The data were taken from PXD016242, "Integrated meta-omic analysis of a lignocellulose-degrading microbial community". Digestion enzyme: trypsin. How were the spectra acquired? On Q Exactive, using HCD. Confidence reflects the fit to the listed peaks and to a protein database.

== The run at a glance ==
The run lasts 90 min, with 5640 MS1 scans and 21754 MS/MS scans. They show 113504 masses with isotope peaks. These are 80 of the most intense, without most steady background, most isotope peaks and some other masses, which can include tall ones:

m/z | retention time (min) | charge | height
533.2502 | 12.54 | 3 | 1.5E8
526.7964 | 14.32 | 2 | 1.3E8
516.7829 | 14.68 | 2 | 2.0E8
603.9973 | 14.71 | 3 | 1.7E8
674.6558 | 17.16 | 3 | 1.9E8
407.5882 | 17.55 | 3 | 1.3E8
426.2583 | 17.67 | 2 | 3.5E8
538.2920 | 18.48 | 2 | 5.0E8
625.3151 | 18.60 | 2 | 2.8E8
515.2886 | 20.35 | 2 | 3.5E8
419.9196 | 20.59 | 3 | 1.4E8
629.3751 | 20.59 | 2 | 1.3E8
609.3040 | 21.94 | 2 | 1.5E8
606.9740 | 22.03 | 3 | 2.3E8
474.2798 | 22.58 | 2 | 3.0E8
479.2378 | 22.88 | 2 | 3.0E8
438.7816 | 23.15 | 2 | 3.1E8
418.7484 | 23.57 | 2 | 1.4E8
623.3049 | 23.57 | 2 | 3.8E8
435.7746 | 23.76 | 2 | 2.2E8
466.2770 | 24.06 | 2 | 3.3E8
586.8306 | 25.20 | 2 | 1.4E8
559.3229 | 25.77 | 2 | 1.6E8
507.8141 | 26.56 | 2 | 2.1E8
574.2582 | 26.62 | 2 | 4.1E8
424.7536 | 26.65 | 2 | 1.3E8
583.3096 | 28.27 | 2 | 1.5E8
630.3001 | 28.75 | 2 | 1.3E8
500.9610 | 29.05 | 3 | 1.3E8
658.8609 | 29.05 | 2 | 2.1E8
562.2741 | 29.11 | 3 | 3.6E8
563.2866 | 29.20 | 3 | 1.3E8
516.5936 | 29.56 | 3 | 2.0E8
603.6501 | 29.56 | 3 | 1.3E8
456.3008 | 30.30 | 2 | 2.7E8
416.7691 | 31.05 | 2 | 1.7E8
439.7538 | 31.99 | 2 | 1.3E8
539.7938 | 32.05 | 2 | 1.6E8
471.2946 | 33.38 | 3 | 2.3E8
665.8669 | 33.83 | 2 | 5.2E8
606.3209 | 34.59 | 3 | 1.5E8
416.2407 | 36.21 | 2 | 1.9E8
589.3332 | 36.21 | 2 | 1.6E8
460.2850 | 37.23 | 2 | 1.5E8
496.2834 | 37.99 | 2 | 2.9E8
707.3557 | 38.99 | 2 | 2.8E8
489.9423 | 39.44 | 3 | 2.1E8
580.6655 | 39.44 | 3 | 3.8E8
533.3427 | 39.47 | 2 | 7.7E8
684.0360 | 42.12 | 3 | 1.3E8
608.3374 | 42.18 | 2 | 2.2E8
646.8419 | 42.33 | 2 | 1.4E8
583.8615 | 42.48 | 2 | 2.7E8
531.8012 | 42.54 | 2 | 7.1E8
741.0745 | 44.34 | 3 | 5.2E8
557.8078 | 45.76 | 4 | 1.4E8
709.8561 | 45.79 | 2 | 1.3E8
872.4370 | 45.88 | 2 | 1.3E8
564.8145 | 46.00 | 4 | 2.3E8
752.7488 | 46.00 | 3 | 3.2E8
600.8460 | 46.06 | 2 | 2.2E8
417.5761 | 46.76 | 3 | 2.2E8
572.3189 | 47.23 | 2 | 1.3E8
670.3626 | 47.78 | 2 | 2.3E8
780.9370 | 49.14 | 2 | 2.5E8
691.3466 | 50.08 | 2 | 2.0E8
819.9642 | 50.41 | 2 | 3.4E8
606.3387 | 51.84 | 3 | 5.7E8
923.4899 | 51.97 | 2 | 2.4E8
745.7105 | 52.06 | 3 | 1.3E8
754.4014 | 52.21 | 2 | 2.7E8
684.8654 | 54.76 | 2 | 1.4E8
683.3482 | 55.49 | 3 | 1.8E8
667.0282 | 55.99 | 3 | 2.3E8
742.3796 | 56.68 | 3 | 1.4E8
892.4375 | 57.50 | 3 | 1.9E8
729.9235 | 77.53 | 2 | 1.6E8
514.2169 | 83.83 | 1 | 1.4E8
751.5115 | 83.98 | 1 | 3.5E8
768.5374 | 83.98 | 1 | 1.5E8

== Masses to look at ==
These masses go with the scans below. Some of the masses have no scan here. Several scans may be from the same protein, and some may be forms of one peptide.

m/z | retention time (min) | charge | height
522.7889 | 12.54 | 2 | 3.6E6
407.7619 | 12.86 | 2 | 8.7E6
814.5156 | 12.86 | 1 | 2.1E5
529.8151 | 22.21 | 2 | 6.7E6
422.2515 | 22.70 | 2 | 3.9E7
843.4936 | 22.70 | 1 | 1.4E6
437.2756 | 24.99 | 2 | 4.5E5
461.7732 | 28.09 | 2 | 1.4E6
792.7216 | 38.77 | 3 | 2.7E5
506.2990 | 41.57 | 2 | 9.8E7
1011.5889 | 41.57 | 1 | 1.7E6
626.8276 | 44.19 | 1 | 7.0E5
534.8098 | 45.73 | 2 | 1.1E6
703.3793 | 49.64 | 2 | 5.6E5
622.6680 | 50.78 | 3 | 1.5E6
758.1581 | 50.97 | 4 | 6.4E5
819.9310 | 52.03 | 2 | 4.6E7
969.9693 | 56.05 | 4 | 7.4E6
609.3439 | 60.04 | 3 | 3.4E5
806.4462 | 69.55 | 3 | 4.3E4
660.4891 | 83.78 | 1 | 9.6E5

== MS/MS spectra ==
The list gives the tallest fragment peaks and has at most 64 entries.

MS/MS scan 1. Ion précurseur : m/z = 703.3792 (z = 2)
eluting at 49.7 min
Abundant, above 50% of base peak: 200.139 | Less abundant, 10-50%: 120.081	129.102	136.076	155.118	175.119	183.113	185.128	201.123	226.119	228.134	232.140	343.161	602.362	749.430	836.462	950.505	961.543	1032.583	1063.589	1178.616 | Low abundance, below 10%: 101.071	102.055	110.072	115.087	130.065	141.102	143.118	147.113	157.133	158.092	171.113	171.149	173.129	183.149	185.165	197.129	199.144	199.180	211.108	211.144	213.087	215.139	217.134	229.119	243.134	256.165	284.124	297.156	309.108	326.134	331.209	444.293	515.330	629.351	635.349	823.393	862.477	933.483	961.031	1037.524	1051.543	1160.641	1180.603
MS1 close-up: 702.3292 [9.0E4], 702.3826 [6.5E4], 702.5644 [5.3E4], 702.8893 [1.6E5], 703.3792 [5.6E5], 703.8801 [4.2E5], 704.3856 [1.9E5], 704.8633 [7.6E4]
Fragment annotation: -
Putative peptide: not identified

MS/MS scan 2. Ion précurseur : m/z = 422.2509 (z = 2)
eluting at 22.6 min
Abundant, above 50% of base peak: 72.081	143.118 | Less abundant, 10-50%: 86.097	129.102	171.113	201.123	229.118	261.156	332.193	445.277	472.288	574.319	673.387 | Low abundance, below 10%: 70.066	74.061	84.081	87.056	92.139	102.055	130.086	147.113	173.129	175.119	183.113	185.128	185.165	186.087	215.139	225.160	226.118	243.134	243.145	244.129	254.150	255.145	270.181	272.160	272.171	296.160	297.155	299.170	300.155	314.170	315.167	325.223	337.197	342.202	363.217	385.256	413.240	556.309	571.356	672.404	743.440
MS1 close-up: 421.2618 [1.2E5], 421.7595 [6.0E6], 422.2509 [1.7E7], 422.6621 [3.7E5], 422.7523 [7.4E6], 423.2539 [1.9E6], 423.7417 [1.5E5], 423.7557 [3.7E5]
Fragment annotation:
* 147.11 = y1+
* 261.16 = y2+
* 332.19 = y3+
* 445.28 = y4+
* 574.32 = y5+
* 673.39 = y6+
* 337.20 = y6++
* 171.11 = b2+
* 270.18 = b3+
* 129.10 = y1-H2O+
* 130.09 = y1-NH3+
* 243.15 = y2-H2O+
* 244.13 = y2-NH3+
* 315.17 = y3-NH3+
* 556.31 = y5-H2O+
* 143.12 = a2+
* 413.24 = precursor-H2O++
* 185.13 = LA internal
* 186.09 = AN internal
* 201.12 = VE-CO internal
* 215.14 = EL-CO internal
* 229.12 = VE internal
* 243.13 = EL internal
* 296.16 = ELA-H2O internal
* 299.17 = LAN internal
* 314.17 = ELA internal
* 342.20 = LVE internal
* 72.08 = Imm-V
* 84.08 = Imm-K-NH3
* 86.10 = Imm-L/I
* 87.06 = Imm-N
* 102.06 = Imm-E
Putative peptide: GLVELANK
Posterior probability: 99%
From: 2-aminoadipate transaminase (SAMN05660923_02478, A0A1H3CEZ7, Tepidimicrobium xylanilyticum)

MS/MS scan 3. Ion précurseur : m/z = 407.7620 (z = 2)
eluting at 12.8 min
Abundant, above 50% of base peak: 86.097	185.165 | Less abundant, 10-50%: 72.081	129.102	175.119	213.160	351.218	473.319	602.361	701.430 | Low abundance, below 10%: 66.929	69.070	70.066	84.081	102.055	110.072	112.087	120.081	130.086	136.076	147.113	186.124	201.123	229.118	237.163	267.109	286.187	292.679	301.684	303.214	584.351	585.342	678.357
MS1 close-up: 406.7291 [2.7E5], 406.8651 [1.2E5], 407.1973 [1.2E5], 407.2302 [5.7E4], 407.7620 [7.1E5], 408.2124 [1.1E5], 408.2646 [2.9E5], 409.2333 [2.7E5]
Fragment annotation:
* 175.12 = y1+
* 303.21 = y2+
* 473.32 = y4+
* 237.16 = y4++
* 602.36 = y5+
* 301.68 = y5++
* 701.43 = y6+
* 351.22 = y6++
* 213.16 = b2+
* 286.19 = y2-NH3+
* 584.35 = y5-H2O+
* 292.68 = y5-H2O++
* 185.17 = a2+
* 201.12 = VE-CO internal
* 229.12 = VE internal
* 72.08 = Imm-V
* 84.08 = Imm-K-NH3
* 86.10 = Imm-L/I
* 102.06 = Imm-E
* 112.09 = Imm-R-NH3
Putative peptide: IVEGIKR
Posterior probability: 95%
From: 2-aminoadipate transaminase (SAMN05660923_02478, A0A1H3CEZ7, Tepidimicrobium xylanilyticum)

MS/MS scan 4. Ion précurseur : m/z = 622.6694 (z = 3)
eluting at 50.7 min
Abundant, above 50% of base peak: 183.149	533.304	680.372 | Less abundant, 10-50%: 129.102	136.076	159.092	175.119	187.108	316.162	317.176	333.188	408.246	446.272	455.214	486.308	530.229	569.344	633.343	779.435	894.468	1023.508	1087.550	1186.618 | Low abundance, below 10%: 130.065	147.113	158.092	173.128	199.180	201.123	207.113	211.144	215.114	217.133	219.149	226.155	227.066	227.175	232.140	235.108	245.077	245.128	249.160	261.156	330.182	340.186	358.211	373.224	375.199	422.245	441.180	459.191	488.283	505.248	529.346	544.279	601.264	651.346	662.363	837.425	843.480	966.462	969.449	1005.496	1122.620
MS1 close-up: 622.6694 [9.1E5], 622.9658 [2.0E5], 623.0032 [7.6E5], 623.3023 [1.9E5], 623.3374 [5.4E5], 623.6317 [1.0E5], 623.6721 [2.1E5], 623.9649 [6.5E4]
Fragment annotation: -
Putative peptide: no peptide assigned

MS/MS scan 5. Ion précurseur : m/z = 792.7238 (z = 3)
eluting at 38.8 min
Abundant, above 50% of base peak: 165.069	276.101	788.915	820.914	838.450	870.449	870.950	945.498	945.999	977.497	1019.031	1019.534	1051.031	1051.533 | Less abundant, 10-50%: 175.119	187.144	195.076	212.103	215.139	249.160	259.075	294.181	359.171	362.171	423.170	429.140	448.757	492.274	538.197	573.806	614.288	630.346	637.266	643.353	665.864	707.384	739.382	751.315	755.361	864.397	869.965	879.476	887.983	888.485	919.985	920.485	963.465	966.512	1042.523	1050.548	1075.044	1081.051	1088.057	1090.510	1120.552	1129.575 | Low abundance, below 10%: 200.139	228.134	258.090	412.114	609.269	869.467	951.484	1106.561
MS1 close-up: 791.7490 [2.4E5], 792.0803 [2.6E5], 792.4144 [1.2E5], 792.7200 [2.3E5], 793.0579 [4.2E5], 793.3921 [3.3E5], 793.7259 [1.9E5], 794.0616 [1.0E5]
Fragment annotation:
* 175.12 = y1+
* 643.35 = y7+
* 448.76 = y9++
* 492.27 = y10++
* 573.81 = y11++
* 630.35 = y12++
* 665.86 = y13++
* 739.38 = y14++
* 820.91 = y15++
* 870.45 = y16++
* 919.99 = y17++
* 977.50 = y18++
* 1051.03 = y19++
* 276.10 = b2+
* 423.17 = b3+
* 538.20 = b4+
* 637.27 = b5+
* 879.48 = y9-NH3+
* 966.51 = y10-NH3+
* 1129.58 = y11-NH3+
* 707.38 = y14-CH4SO++
* 788.92 = y15-CH4SO++
* 838.45 = y16-CH4SO++
* 887.98 = y17-CH4SO++
* 945.50 = y18-CH4SO++
* 1019.03 = y19-CH4SO++
* 1042.52 = y19-NH3++
* 212.10 = b2-CH4SO+
* 258.09 = b2-H2O+
* 259.08 = b2-NH3+
* 359.17 = b3-CH4SO+
* 609.27 = a5+
* 362.17 = FDV internal
* 870.95 = y16++ isotope
* 888.49 = y17-CH4SO++ isotope
* 920.49 = y17++ isotope
* 946.00 = y18-CH4SO++ isotope
* 1019.53 = y19-CH4SO++ isotope
* 1051.53 = y19++ isotope
Putative peptide: M[Oxidation]QFDVVYM[Oxidation]AIYSPRPGTAAAR
Posterior probability: 99%
From: tRNA-2-methylthio-N(6)-dimethylallyladenosine synthase (miaB, B5Y8R7, Coprothermobacter proteolyticus)

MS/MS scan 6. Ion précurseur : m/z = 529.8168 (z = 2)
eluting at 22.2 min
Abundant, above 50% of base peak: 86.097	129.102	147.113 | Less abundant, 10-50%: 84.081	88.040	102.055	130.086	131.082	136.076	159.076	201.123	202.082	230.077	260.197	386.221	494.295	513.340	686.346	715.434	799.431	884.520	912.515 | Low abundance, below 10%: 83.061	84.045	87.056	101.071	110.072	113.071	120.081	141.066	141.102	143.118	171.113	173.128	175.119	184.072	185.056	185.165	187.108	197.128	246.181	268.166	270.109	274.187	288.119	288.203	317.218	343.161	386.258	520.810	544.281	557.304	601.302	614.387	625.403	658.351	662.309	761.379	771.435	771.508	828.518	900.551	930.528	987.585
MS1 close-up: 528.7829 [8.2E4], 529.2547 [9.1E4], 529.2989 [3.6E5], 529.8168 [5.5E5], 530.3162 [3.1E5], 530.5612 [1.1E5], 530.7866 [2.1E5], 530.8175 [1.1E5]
Fragment annotation:
* 147.11 = y1+
* 260.20 = y2+
* 771.51 = y6+
* 386.26 = y6++
* 900.55 = y7+
* 987.59 = y8+
* 494.30 = y8++
* 159.08 = b2+
* 288.12 = b3+
* 557.30 = b5+
* 686.35 = b6+
* 799.43 = b7+
* 912.52 = b8+
* 129.10 = y1-H2O+
* 130.09 = y1-NH3+
* 141.07 = b2-H2O+
* 270.11 = b3-H2O+
* 131.08 = a2+
* 658.35 = a6+
* 771.44 = a7+
* 884.52 = a8+
* 520.81 = precursor-H2O++
* 84.05 = Imm-E-H2O
* 84.08 = Imm-K-NH3
* 86.10 = Imm-L/I
* 102.06 = Imm-E
Putative peptide: ASEIRELLK
Posterior probability: 99%
From: 2-aminoadipate transaminase (SAMN05660923_02478, A0A1H3CEZ7, Tepidimicrobium xylanilyticum)

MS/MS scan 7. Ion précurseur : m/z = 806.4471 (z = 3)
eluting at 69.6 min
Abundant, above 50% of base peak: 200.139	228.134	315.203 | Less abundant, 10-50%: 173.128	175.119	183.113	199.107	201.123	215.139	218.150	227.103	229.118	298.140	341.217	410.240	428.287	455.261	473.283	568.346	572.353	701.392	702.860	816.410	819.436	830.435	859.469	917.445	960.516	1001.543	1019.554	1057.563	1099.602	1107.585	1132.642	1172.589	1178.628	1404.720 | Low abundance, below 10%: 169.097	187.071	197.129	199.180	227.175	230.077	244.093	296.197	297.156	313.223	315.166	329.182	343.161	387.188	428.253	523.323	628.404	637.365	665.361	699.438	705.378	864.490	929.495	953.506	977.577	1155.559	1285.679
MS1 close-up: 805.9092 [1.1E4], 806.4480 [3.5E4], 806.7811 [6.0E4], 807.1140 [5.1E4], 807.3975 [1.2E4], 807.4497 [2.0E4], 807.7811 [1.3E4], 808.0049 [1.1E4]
Fragment annotation:
* 175.12 = y1+
* 473.28 = y4+
* 572.35 = y5+
* 701.39 = y6+
* 830.44 = y7+
* 1057.56 = y9+
* 1172.59 = y10+
* 1285.68 = y11+
* 387.19 = b4+
* 819.44 = b8+
* 1019.55 = b10+
* 1132.64 = b11+
* 1155.56 = y10-NH3+
* 1001.54 = b10-H2O+
* 343.16 = IDN internal
Putative peptide: SALDPHVVSILIDNLEEVNAIR
Posterior probability: 85%
From: Metal dependent phosphohydrolase (COPRO5265_1350, B5Y5X2, Coprothermobacter proteolyticus)

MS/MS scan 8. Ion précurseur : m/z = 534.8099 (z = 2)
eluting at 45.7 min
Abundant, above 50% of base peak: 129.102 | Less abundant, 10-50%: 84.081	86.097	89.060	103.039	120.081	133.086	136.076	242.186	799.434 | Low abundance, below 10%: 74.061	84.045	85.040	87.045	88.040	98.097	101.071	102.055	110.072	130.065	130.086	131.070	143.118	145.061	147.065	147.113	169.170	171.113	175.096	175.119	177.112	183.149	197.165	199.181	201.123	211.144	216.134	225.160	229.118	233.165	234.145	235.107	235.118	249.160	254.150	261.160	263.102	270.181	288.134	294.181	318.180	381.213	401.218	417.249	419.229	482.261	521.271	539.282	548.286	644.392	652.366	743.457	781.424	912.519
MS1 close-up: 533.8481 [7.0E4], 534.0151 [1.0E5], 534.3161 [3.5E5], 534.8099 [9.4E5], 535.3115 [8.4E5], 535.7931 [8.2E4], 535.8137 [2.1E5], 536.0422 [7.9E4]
Fragment annotation:
* 147.11 = y1+
* 234.15 = y2+
* 381.21 = y3+
* 482.26 = y4+
* 539.28 = y5+
* 652.37 = y6+
* 799.43 = y7+
* 912.52 = y8+
* 270.18 = b2+
* 417.25 = b3+
* 130.09 = y1-NH3+
* 216.13 = y2-H2O+
* 521.27 = y5-H2O+
* 781.42 = y7-H2O+
* 129.10 = a1+
* 242.19 = a2+
* 143.12 = LG-CO internal
* 171.11 = LG internal
* 233.17 = IF-CO internal
* 235.11 = FS internal
* 261.16 = IF internal
* 318.18 = FLG internal
* 419.23 = FLGT internal
* 74.06 = Imm-T
* 84.08 = Imm-K-NH3
* 86.10 = Imm-L/I
* 120.08 = Imm-F
Putative peptide: [Carbamidomethyl]-VIFLGTFSK
Posterior probability: 90%
From: 2-aminoadipate transaminase (SAMN05660923_02478, A0A1H3CEZ7, Tepidimicrobium xylanilyticum)

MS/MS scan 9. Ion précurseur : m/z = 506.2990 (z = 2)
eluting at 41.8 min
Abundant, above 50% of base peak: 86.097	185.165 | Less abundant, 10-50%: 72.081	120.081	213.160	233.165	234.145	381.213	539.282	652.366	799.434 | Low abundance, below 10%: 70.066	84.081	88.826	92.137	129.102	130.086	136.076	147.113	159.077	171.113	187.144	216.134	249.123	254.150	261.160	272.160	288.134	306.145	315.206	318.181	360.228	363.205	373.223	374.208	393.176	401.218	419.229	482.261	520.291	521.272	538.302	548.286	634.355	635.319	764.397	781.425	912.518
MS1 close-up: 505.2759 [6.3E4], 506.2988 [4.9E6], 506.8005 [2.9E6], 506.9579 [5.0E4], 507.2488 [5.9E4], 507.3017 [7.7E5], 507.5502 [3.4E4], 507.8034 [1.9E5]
Compared with scan 8, this peptide measures about 57.02 Da lighter. The peaks in common include scan 8's y1+, y2+, y3+, y4+, y5+, y6+, y7+ and y8+. Shifted by that mass: that scan's b2+ to 213.16, b3+ to 360.23.
Fragment annotation:
* 147.11 = y1+
* 234.15 = y2+
* 381.21 = y3+
* 482.26 = y4+
* 539.28 = y5+
* 652.37 = y6+
* 799.43 = y7+
* 912.52 = y8+
* 213.16 = b2+
* 360.23 = b3+
* 129.10 = y1-H2O+
* 130.09 = y1-NH3+
* 216.13 = y2-H2O+
* 363.21 = y3-H2O+
* 521.27 = y5-H2O+
* 634.36 = y6-H2O+
* 781.43 = y7-H2O+
* 185.17 = a2+
* 159.08 = GT internal
* 171.11 = LG internal
* 233.17 = IF-CO internal
* 249.12 = TF internal
* 254.15 = LGT-H2O internal
* 261.16 = IF internal
* 272.16 = LGT internal
* 288.13 = GTF-H2O internal
* 306.15 = GTF internal
* 318.18 = FLG internal
* 393.18 = GTFS internal
* 419.23 = FLGT internal
* 72.08 = Imm-V
* 84.08 = Imm-K-NH3
* 86.10 = Imm-L/I
* 120.08 = Imm-F
Putative peptide: VIFLGTFSK
Posterior probability: 99%
From: 2-aminoadipate transaminase (SAMN05660923_02478, A0A1H3CEZ7, Tepidimicrobium xylanilyticum)

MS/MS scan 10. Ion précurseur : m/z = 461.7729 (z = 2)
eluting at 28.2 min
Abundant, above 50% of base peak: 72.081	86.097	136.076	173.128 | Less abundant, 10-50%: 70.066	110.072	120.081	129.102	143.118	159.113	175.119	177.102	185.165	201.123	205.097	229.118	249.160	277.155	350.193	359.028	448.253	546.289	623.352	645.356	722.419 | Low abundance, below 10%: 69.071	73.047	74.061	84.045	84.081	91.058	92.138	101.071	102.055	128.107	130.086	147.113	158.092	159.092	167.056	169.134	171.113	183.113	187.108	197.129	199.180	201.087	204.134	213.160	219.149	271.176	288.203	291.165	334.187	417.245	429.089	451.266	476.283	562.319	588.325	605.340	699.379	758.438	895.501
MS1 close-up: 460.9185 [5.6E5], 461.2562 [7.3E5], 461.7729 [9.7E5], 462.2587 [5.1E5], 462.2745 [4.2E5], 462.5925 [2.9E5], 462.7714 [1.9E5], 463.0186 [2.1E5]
Fragment annotation:
* 175.12 = y1+
* 288.20 = y2+
* 476.28 = y4+
* 623.35 = y5+
* 722.42 = y6+
* 201.12 = b2+
* 158.09 = y1-NH3+
* 271.18 = y2-NH3+
* 605.34 = y5-H2O+
* 183.11 = b2-H2O+
* 74.06 = a1+
* 173.13 = a2+
* 72.08 = Imm-V
* 86.10 = Imm-L/I
* 120.08 = Imm-F
Putative peptide: TVVFTSIR
Posterior probability: 99%
From: tRNA-2-methylthio-N(6)-dimethylallyladenosine synthase (miaB, B5Y8R7, Coprothermobacter proteolyticus)

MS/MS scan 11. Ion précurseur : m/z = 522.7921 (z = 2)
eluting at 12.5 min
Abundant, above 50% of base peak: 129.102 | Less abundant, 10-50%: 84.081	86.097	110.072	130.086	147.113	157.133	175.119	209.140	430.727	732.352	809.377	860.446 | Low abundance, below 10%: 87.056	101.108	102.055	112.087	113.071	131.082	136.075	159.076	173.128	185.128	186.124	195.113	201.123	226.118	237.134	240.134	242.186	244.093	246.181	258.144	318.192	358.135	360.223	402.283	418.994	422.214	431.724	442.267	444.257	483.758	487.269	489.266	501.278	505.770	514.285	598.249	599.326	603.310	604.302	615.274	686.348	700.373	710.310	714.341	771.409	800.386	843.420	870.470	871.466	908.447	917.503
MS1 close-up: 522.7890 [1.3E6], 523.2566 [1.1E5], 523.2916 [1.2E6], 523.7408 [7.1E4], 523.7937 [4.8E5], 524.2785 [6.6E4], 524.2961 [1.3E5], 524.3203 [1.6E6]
Fragment annotation:
* 147.11 = y1+
* 246.18 = y2+
* 360.22 = y3+
* 489.27 = y4+
* 603.31 = y5+
* 732.35 = y6+
* 860.45 = y7+
* 430.73 = y7++
* 487.27 = y8++
* 185.13 = b2+
* 442.27 = b4+
* 129.10 = y1-H2O+
* 130.09 = y1-NH3+
* 714.34 = y6-H2O+
* 843.42 = y7-NH3+
* 422.21 = y7-NH3++
* 157.13 = a2+
* 240.13 = KE-H2O internal
* 242.19 = LK internal
* 244.09 = EN internal
* 258.14 = KE internal
* 358.14 = NEN internal
* 84.08 = Imm-K-NH3
* 86.10 = Imm-L/I
* 87.06 = Imm-N
* 101.11 = Imm-K
* 102.06 = Imm-E
Putative peptide: ALKENENVK
Posterior probability: 90%
From: 2-aminoadipate transaminase (SAMN05660923_02478, A0A1H3CEZ7, Tepidimicrobium xylanilyticum)

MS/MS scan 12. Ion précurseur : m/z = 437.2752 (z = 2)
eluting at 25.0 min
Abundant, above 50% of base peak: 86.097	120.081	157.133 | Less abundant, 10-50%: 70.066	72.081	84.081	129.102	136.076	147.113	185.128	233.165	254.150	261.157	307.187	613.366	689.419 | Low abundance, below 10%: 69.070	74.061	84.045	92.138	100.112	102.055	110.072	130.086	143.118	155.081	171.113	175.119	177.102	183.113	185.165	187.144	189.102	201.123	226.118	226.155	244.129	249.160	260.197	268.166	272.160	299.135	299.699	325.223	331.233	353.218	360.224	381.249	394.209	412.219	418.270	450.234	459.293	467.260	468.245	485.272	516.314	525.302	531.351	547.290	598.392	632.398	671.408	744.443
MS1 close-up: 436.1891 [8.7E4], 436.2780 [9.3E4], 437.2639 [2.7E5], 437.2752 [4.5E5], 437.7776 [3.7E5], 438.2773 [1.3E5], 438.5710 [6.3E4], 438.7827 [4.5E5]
Fragment annotation:
* 147.11 = y1+
* 260.20 = y2+
* 331.23 = y3+
* 418.27 = y4+
* 531.35 = y5+
* 632.40 = y6+
* 689.42 = y7+
* 185.13 = b2+
* 129.10 = y1-H2O+
* 130.09 = y1-NH3+
* 201.12 = y4-NH3++
* 671.41 = y7-H2O+
* 525.30 = b6-H2O+
* 157.13 = a2+
* 254.15 = IGT-H2O internal
* 272.16 = IGT internal
* 74.06 = Imm-T
* 84.08 = Imm-K-NH3
* 86.10 = Imm-L/I
Putative peptide: AIGTISALK
Posterior probability: 99%
From: tRNA-2-methylthio-N(6)-dimethylallyladenosine synthase (miaB, B5Y8R7, Coprothermobacter proteolyticus)
Another precursor seems to contribute: FLPGVVNK, 2+, precursor 437.26. Ions: y2+ 261.16, y3+ 360.22, y4+ 459.29, y5+ 516.31, b6+ 613.37

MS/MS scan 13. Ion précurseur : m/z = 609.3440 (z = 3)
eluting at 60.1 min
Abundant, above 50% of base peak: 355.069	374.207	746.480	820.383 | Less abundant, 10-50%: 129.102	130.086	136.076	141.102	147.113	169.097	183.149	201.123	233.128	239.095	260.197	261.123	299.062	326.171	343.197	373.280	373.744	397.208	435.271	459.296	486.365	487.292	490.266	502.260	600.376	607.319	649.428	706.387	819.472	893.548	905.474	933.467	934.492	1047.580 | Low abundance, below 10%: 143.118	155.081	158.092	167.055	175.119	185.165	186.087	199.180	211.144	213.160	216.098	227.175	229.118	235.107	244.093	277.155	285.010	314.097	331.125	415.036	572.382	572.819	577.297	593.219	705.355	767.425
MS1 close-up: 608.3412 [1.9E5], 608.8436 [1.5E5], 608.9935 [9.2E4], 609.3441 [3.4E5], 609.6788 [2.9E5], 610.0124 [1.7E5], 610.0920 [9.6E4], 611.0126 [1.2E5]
Fragment annotation:
* 147.11 = y1+
* 260.20 = y2+
* 373.28 = y3+
* 486.37 = y4+
* 649.43 = y5+
* 746.48 = y6+
* 373.74 = y6++
* 893.55 = y7+
* 343.20 = b3+
* 490.27 = b4+
* 577.30 = b5+
* 705.36 = b6+
* 820.38 = b7+
* 933.47 = b8+
* 129.10 = y1-H2O+
* 130.09 = y1-NH3+
* 211.14 = b2-NH3+
* 326.17 = b3-NH3+
* 905.47 = a8+
* 199.18 = LL-CO internal
* 201.12 = DL-CO internal
* 216.10 = SQ internal
* 227.18 = LL internal
* 229.12 = DL internal
* 233.13 = PY-CO internal
* 235.11 = FS internal
* 244.09 = QD internal
* 261.12 = PY internal
* 277.16 = YL internal
* 331.13 = SQD internal
* 374.21 = PYL internal
* 487.29 = PYLL internal
* 600.38 = PYLLL internal
* 136.08 = Imm-Y
Putative peptide: KVDFSQDLFPYLLLK
Posterior probability: 99%
From: Nucleotidyl transferase (Cthe_1961, A3DGV0, Acetivibrio thermocellus)

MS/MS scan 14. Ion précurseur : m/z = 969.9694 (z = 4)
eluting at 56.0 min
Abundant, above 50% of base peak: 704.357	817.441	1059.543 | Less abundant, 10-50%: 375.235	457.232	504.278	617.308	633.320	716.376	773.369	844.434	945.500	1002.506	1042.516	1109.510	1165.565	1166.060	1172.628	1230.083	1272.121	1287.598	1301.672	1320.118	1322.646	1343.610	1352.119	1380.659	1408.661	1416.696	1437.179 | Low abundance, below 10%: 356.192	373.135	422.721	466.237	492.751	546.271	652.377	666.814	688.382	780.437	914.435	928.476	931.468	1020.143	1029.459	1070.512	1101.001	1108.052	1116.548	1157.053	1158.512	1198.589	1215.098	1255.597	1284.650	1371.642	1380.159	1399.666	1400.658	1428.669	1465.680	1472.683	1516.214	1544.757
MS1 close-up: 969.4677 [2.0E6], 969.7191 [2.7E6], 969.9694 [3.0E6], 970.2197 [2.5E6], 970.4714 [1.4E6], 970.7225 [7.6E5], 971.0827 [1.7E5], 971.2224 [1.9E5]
Fragment annotation: -
Putative peptide: not identified

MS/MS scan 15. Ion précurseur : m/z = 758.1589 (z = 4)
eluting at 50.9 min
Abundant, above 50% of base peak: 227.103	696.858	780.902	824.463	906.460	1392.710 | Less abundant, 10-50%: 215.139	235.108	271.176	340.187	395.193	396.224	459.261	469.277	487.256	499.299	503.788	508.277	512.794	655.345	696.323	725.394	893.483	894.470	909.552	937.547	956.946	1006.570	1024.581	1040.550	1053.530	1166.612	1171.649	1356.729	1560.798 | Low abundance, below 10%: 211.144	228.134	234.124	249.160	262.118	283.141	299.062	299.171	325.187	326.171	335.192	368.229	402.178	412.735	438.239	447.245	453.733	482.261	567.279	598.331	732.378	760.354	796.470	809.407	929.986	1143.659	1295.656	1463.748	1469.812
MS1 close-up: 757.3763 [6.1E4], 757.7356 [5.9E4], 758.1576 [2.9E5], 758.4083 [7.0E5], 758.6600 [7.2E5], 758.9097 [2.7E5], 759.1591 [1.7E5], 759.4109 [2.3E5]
Fragment annotation:
* 893.48 = y16++
* 215.14 = b2+
* 499.30 = b4+
* 725.39 = b6+
* 824.46 = b7+
* 412.74 = b7++
* 937.55 = b8+
* 469.28 = b8++
* 1024.58 = b9+
* 512.79 = b9++
* 1171.65 = b10+
* 1356.73 = b13+
* 1469.81 = b14+
* 325.19 = b3-H2O+
* 326.17 = b3-NH3+
* 1006.57 = b9-H2O+
* 503.79 = b9-H2O++
* 796.47 = a7+
* 909.55 = a8+
* 1143.66 = a10+
* 228.13 = GGL internal
* 299.17 = AGGL internal
* 340.19 = PEL internal
* 395.19 = PAPE internal
* 487.26 = PELF internal
* 508.28 = PAPEL internal
* 655.35 = PAPELF internal
Putative peptide: LTQRPEVISFAGGLPAPELFPVEEFKR via the M+2 peak
Posterior probability: 90%
From: 2-aminoadipate transaminase (SAMN05660923_02478, A0A1H3CEZ7, Tepidimicrobium xylanilyticum)

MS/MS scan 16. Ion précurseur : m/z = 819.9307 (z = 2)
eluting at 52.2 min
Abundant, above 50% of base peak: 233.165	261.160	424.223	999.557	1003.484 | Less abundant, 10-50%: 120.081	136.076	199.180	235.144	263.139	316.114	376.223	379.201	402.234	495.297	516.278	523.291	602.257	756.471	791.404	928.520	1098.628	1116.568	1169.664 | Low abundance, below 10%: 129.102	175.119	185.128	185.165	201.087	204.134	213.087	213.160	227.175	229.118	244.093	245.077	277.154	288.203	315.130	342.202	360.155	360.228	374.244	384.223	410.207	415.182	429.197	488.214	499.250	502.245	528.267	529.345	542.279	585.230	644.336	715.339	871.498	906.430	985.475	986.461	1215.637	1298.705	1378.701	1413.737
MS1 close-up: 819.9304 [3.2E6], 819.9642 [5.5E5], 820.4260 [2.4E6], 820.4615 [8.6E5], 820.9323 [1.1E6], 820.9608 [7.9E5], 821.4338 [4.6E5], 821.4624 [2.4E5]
Fragment annotation: -
Putative peptide: none found

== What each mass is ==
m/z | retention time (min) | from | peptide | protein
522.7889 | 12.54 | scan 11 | ALKENENVK | 2-aminoadipate transaminase (A0A1H3CEZ7)
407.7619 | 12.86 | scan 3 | IVEGIKR | 2-aminoadipate transaminase (A0A1H3CEZ7)
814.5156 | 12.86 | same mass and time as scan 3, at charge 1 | IVEGIKR | 2-aminoadipate transaminase (A0A1H3CEZ7)
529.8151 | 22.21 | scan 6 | ASEIRELLK | 2-aminoadipate transaminase (A0A1H3CEZ7)
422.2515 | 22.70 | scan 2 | GLVELANK | 2-aminoadipate transaminase (A0A1H3CEZ7)
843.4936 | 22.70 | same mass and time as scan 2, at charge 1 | GLVELANK | 2-aminoadipate transaminase (A0A1H3CEZ7)
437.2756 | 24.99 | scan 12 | AIGTISALK | miaB
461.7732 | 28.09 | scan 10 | TVVFTSIR | miaB
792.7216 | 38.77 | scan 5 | M[Oxidation]QFDVVYM[Oxidation]AIYSPRPGTAAAR | miaB
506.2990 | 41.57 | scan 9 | VIFLGTFSK | 2-aminoadipate transaminase (A0A1H3CEZ7)
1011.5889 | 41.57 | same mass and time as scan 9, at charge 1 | VIFLGTFSK | 2-aminoadipate transaminase (A0A1H3CEZ7)
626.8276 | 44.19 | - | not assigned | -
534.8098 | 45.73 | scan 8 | [Carbamidomethyl]-VIFLGTFSK | 2-aminoadipate transaminase (A0A1H3CEZ7)
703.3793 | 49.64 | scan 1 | not assigned | -
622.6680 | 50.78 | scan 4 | not assigned | -
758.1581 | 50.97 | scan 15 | LTQRPEVISFAGGLPAPELFPVEEFKR via the M+2 peak | 2-aminoadipate transaminase (A0A1H3CEZ7)
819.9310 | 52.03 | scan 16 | not assigned | -
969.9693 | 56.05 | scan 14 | not assigned | -
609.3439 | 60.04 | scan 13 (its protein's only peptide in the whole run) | KVDFSQDLFPYLLLK | Nucleotidyl transferase (A3DGV0) (rests on one peptide)
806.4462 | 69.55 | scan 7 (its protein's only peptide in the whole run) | SALDPHVVSILIDNLEEVNAIR | Metal dependent phosphohydrolase (B5Y5X2) (rests on one peptide)
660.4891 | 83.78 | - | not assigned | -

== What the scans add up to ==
- Scans 2, 3, 6, 8, 9, 11 and 15: 6 peptides of 2-aminoadipate transaminase (SAMN05660923_02478, A0A1H3CEZ7, Tepidimicrobium xylanilyticum). These scans cover residues 14-49, 157-165, 188-195, 228-236 and 378-384 of its 394 residues.
- Scans 5, 10 and 12: 3 peptides of tRNA-2-methylthio-N(6)-dimethylallyladenosine synthase (miaB, B5Y8R7, Coprothermobacter proteolyticus). These scans cover residues 56-64, 312-332 and 393-400 of its 426 residues.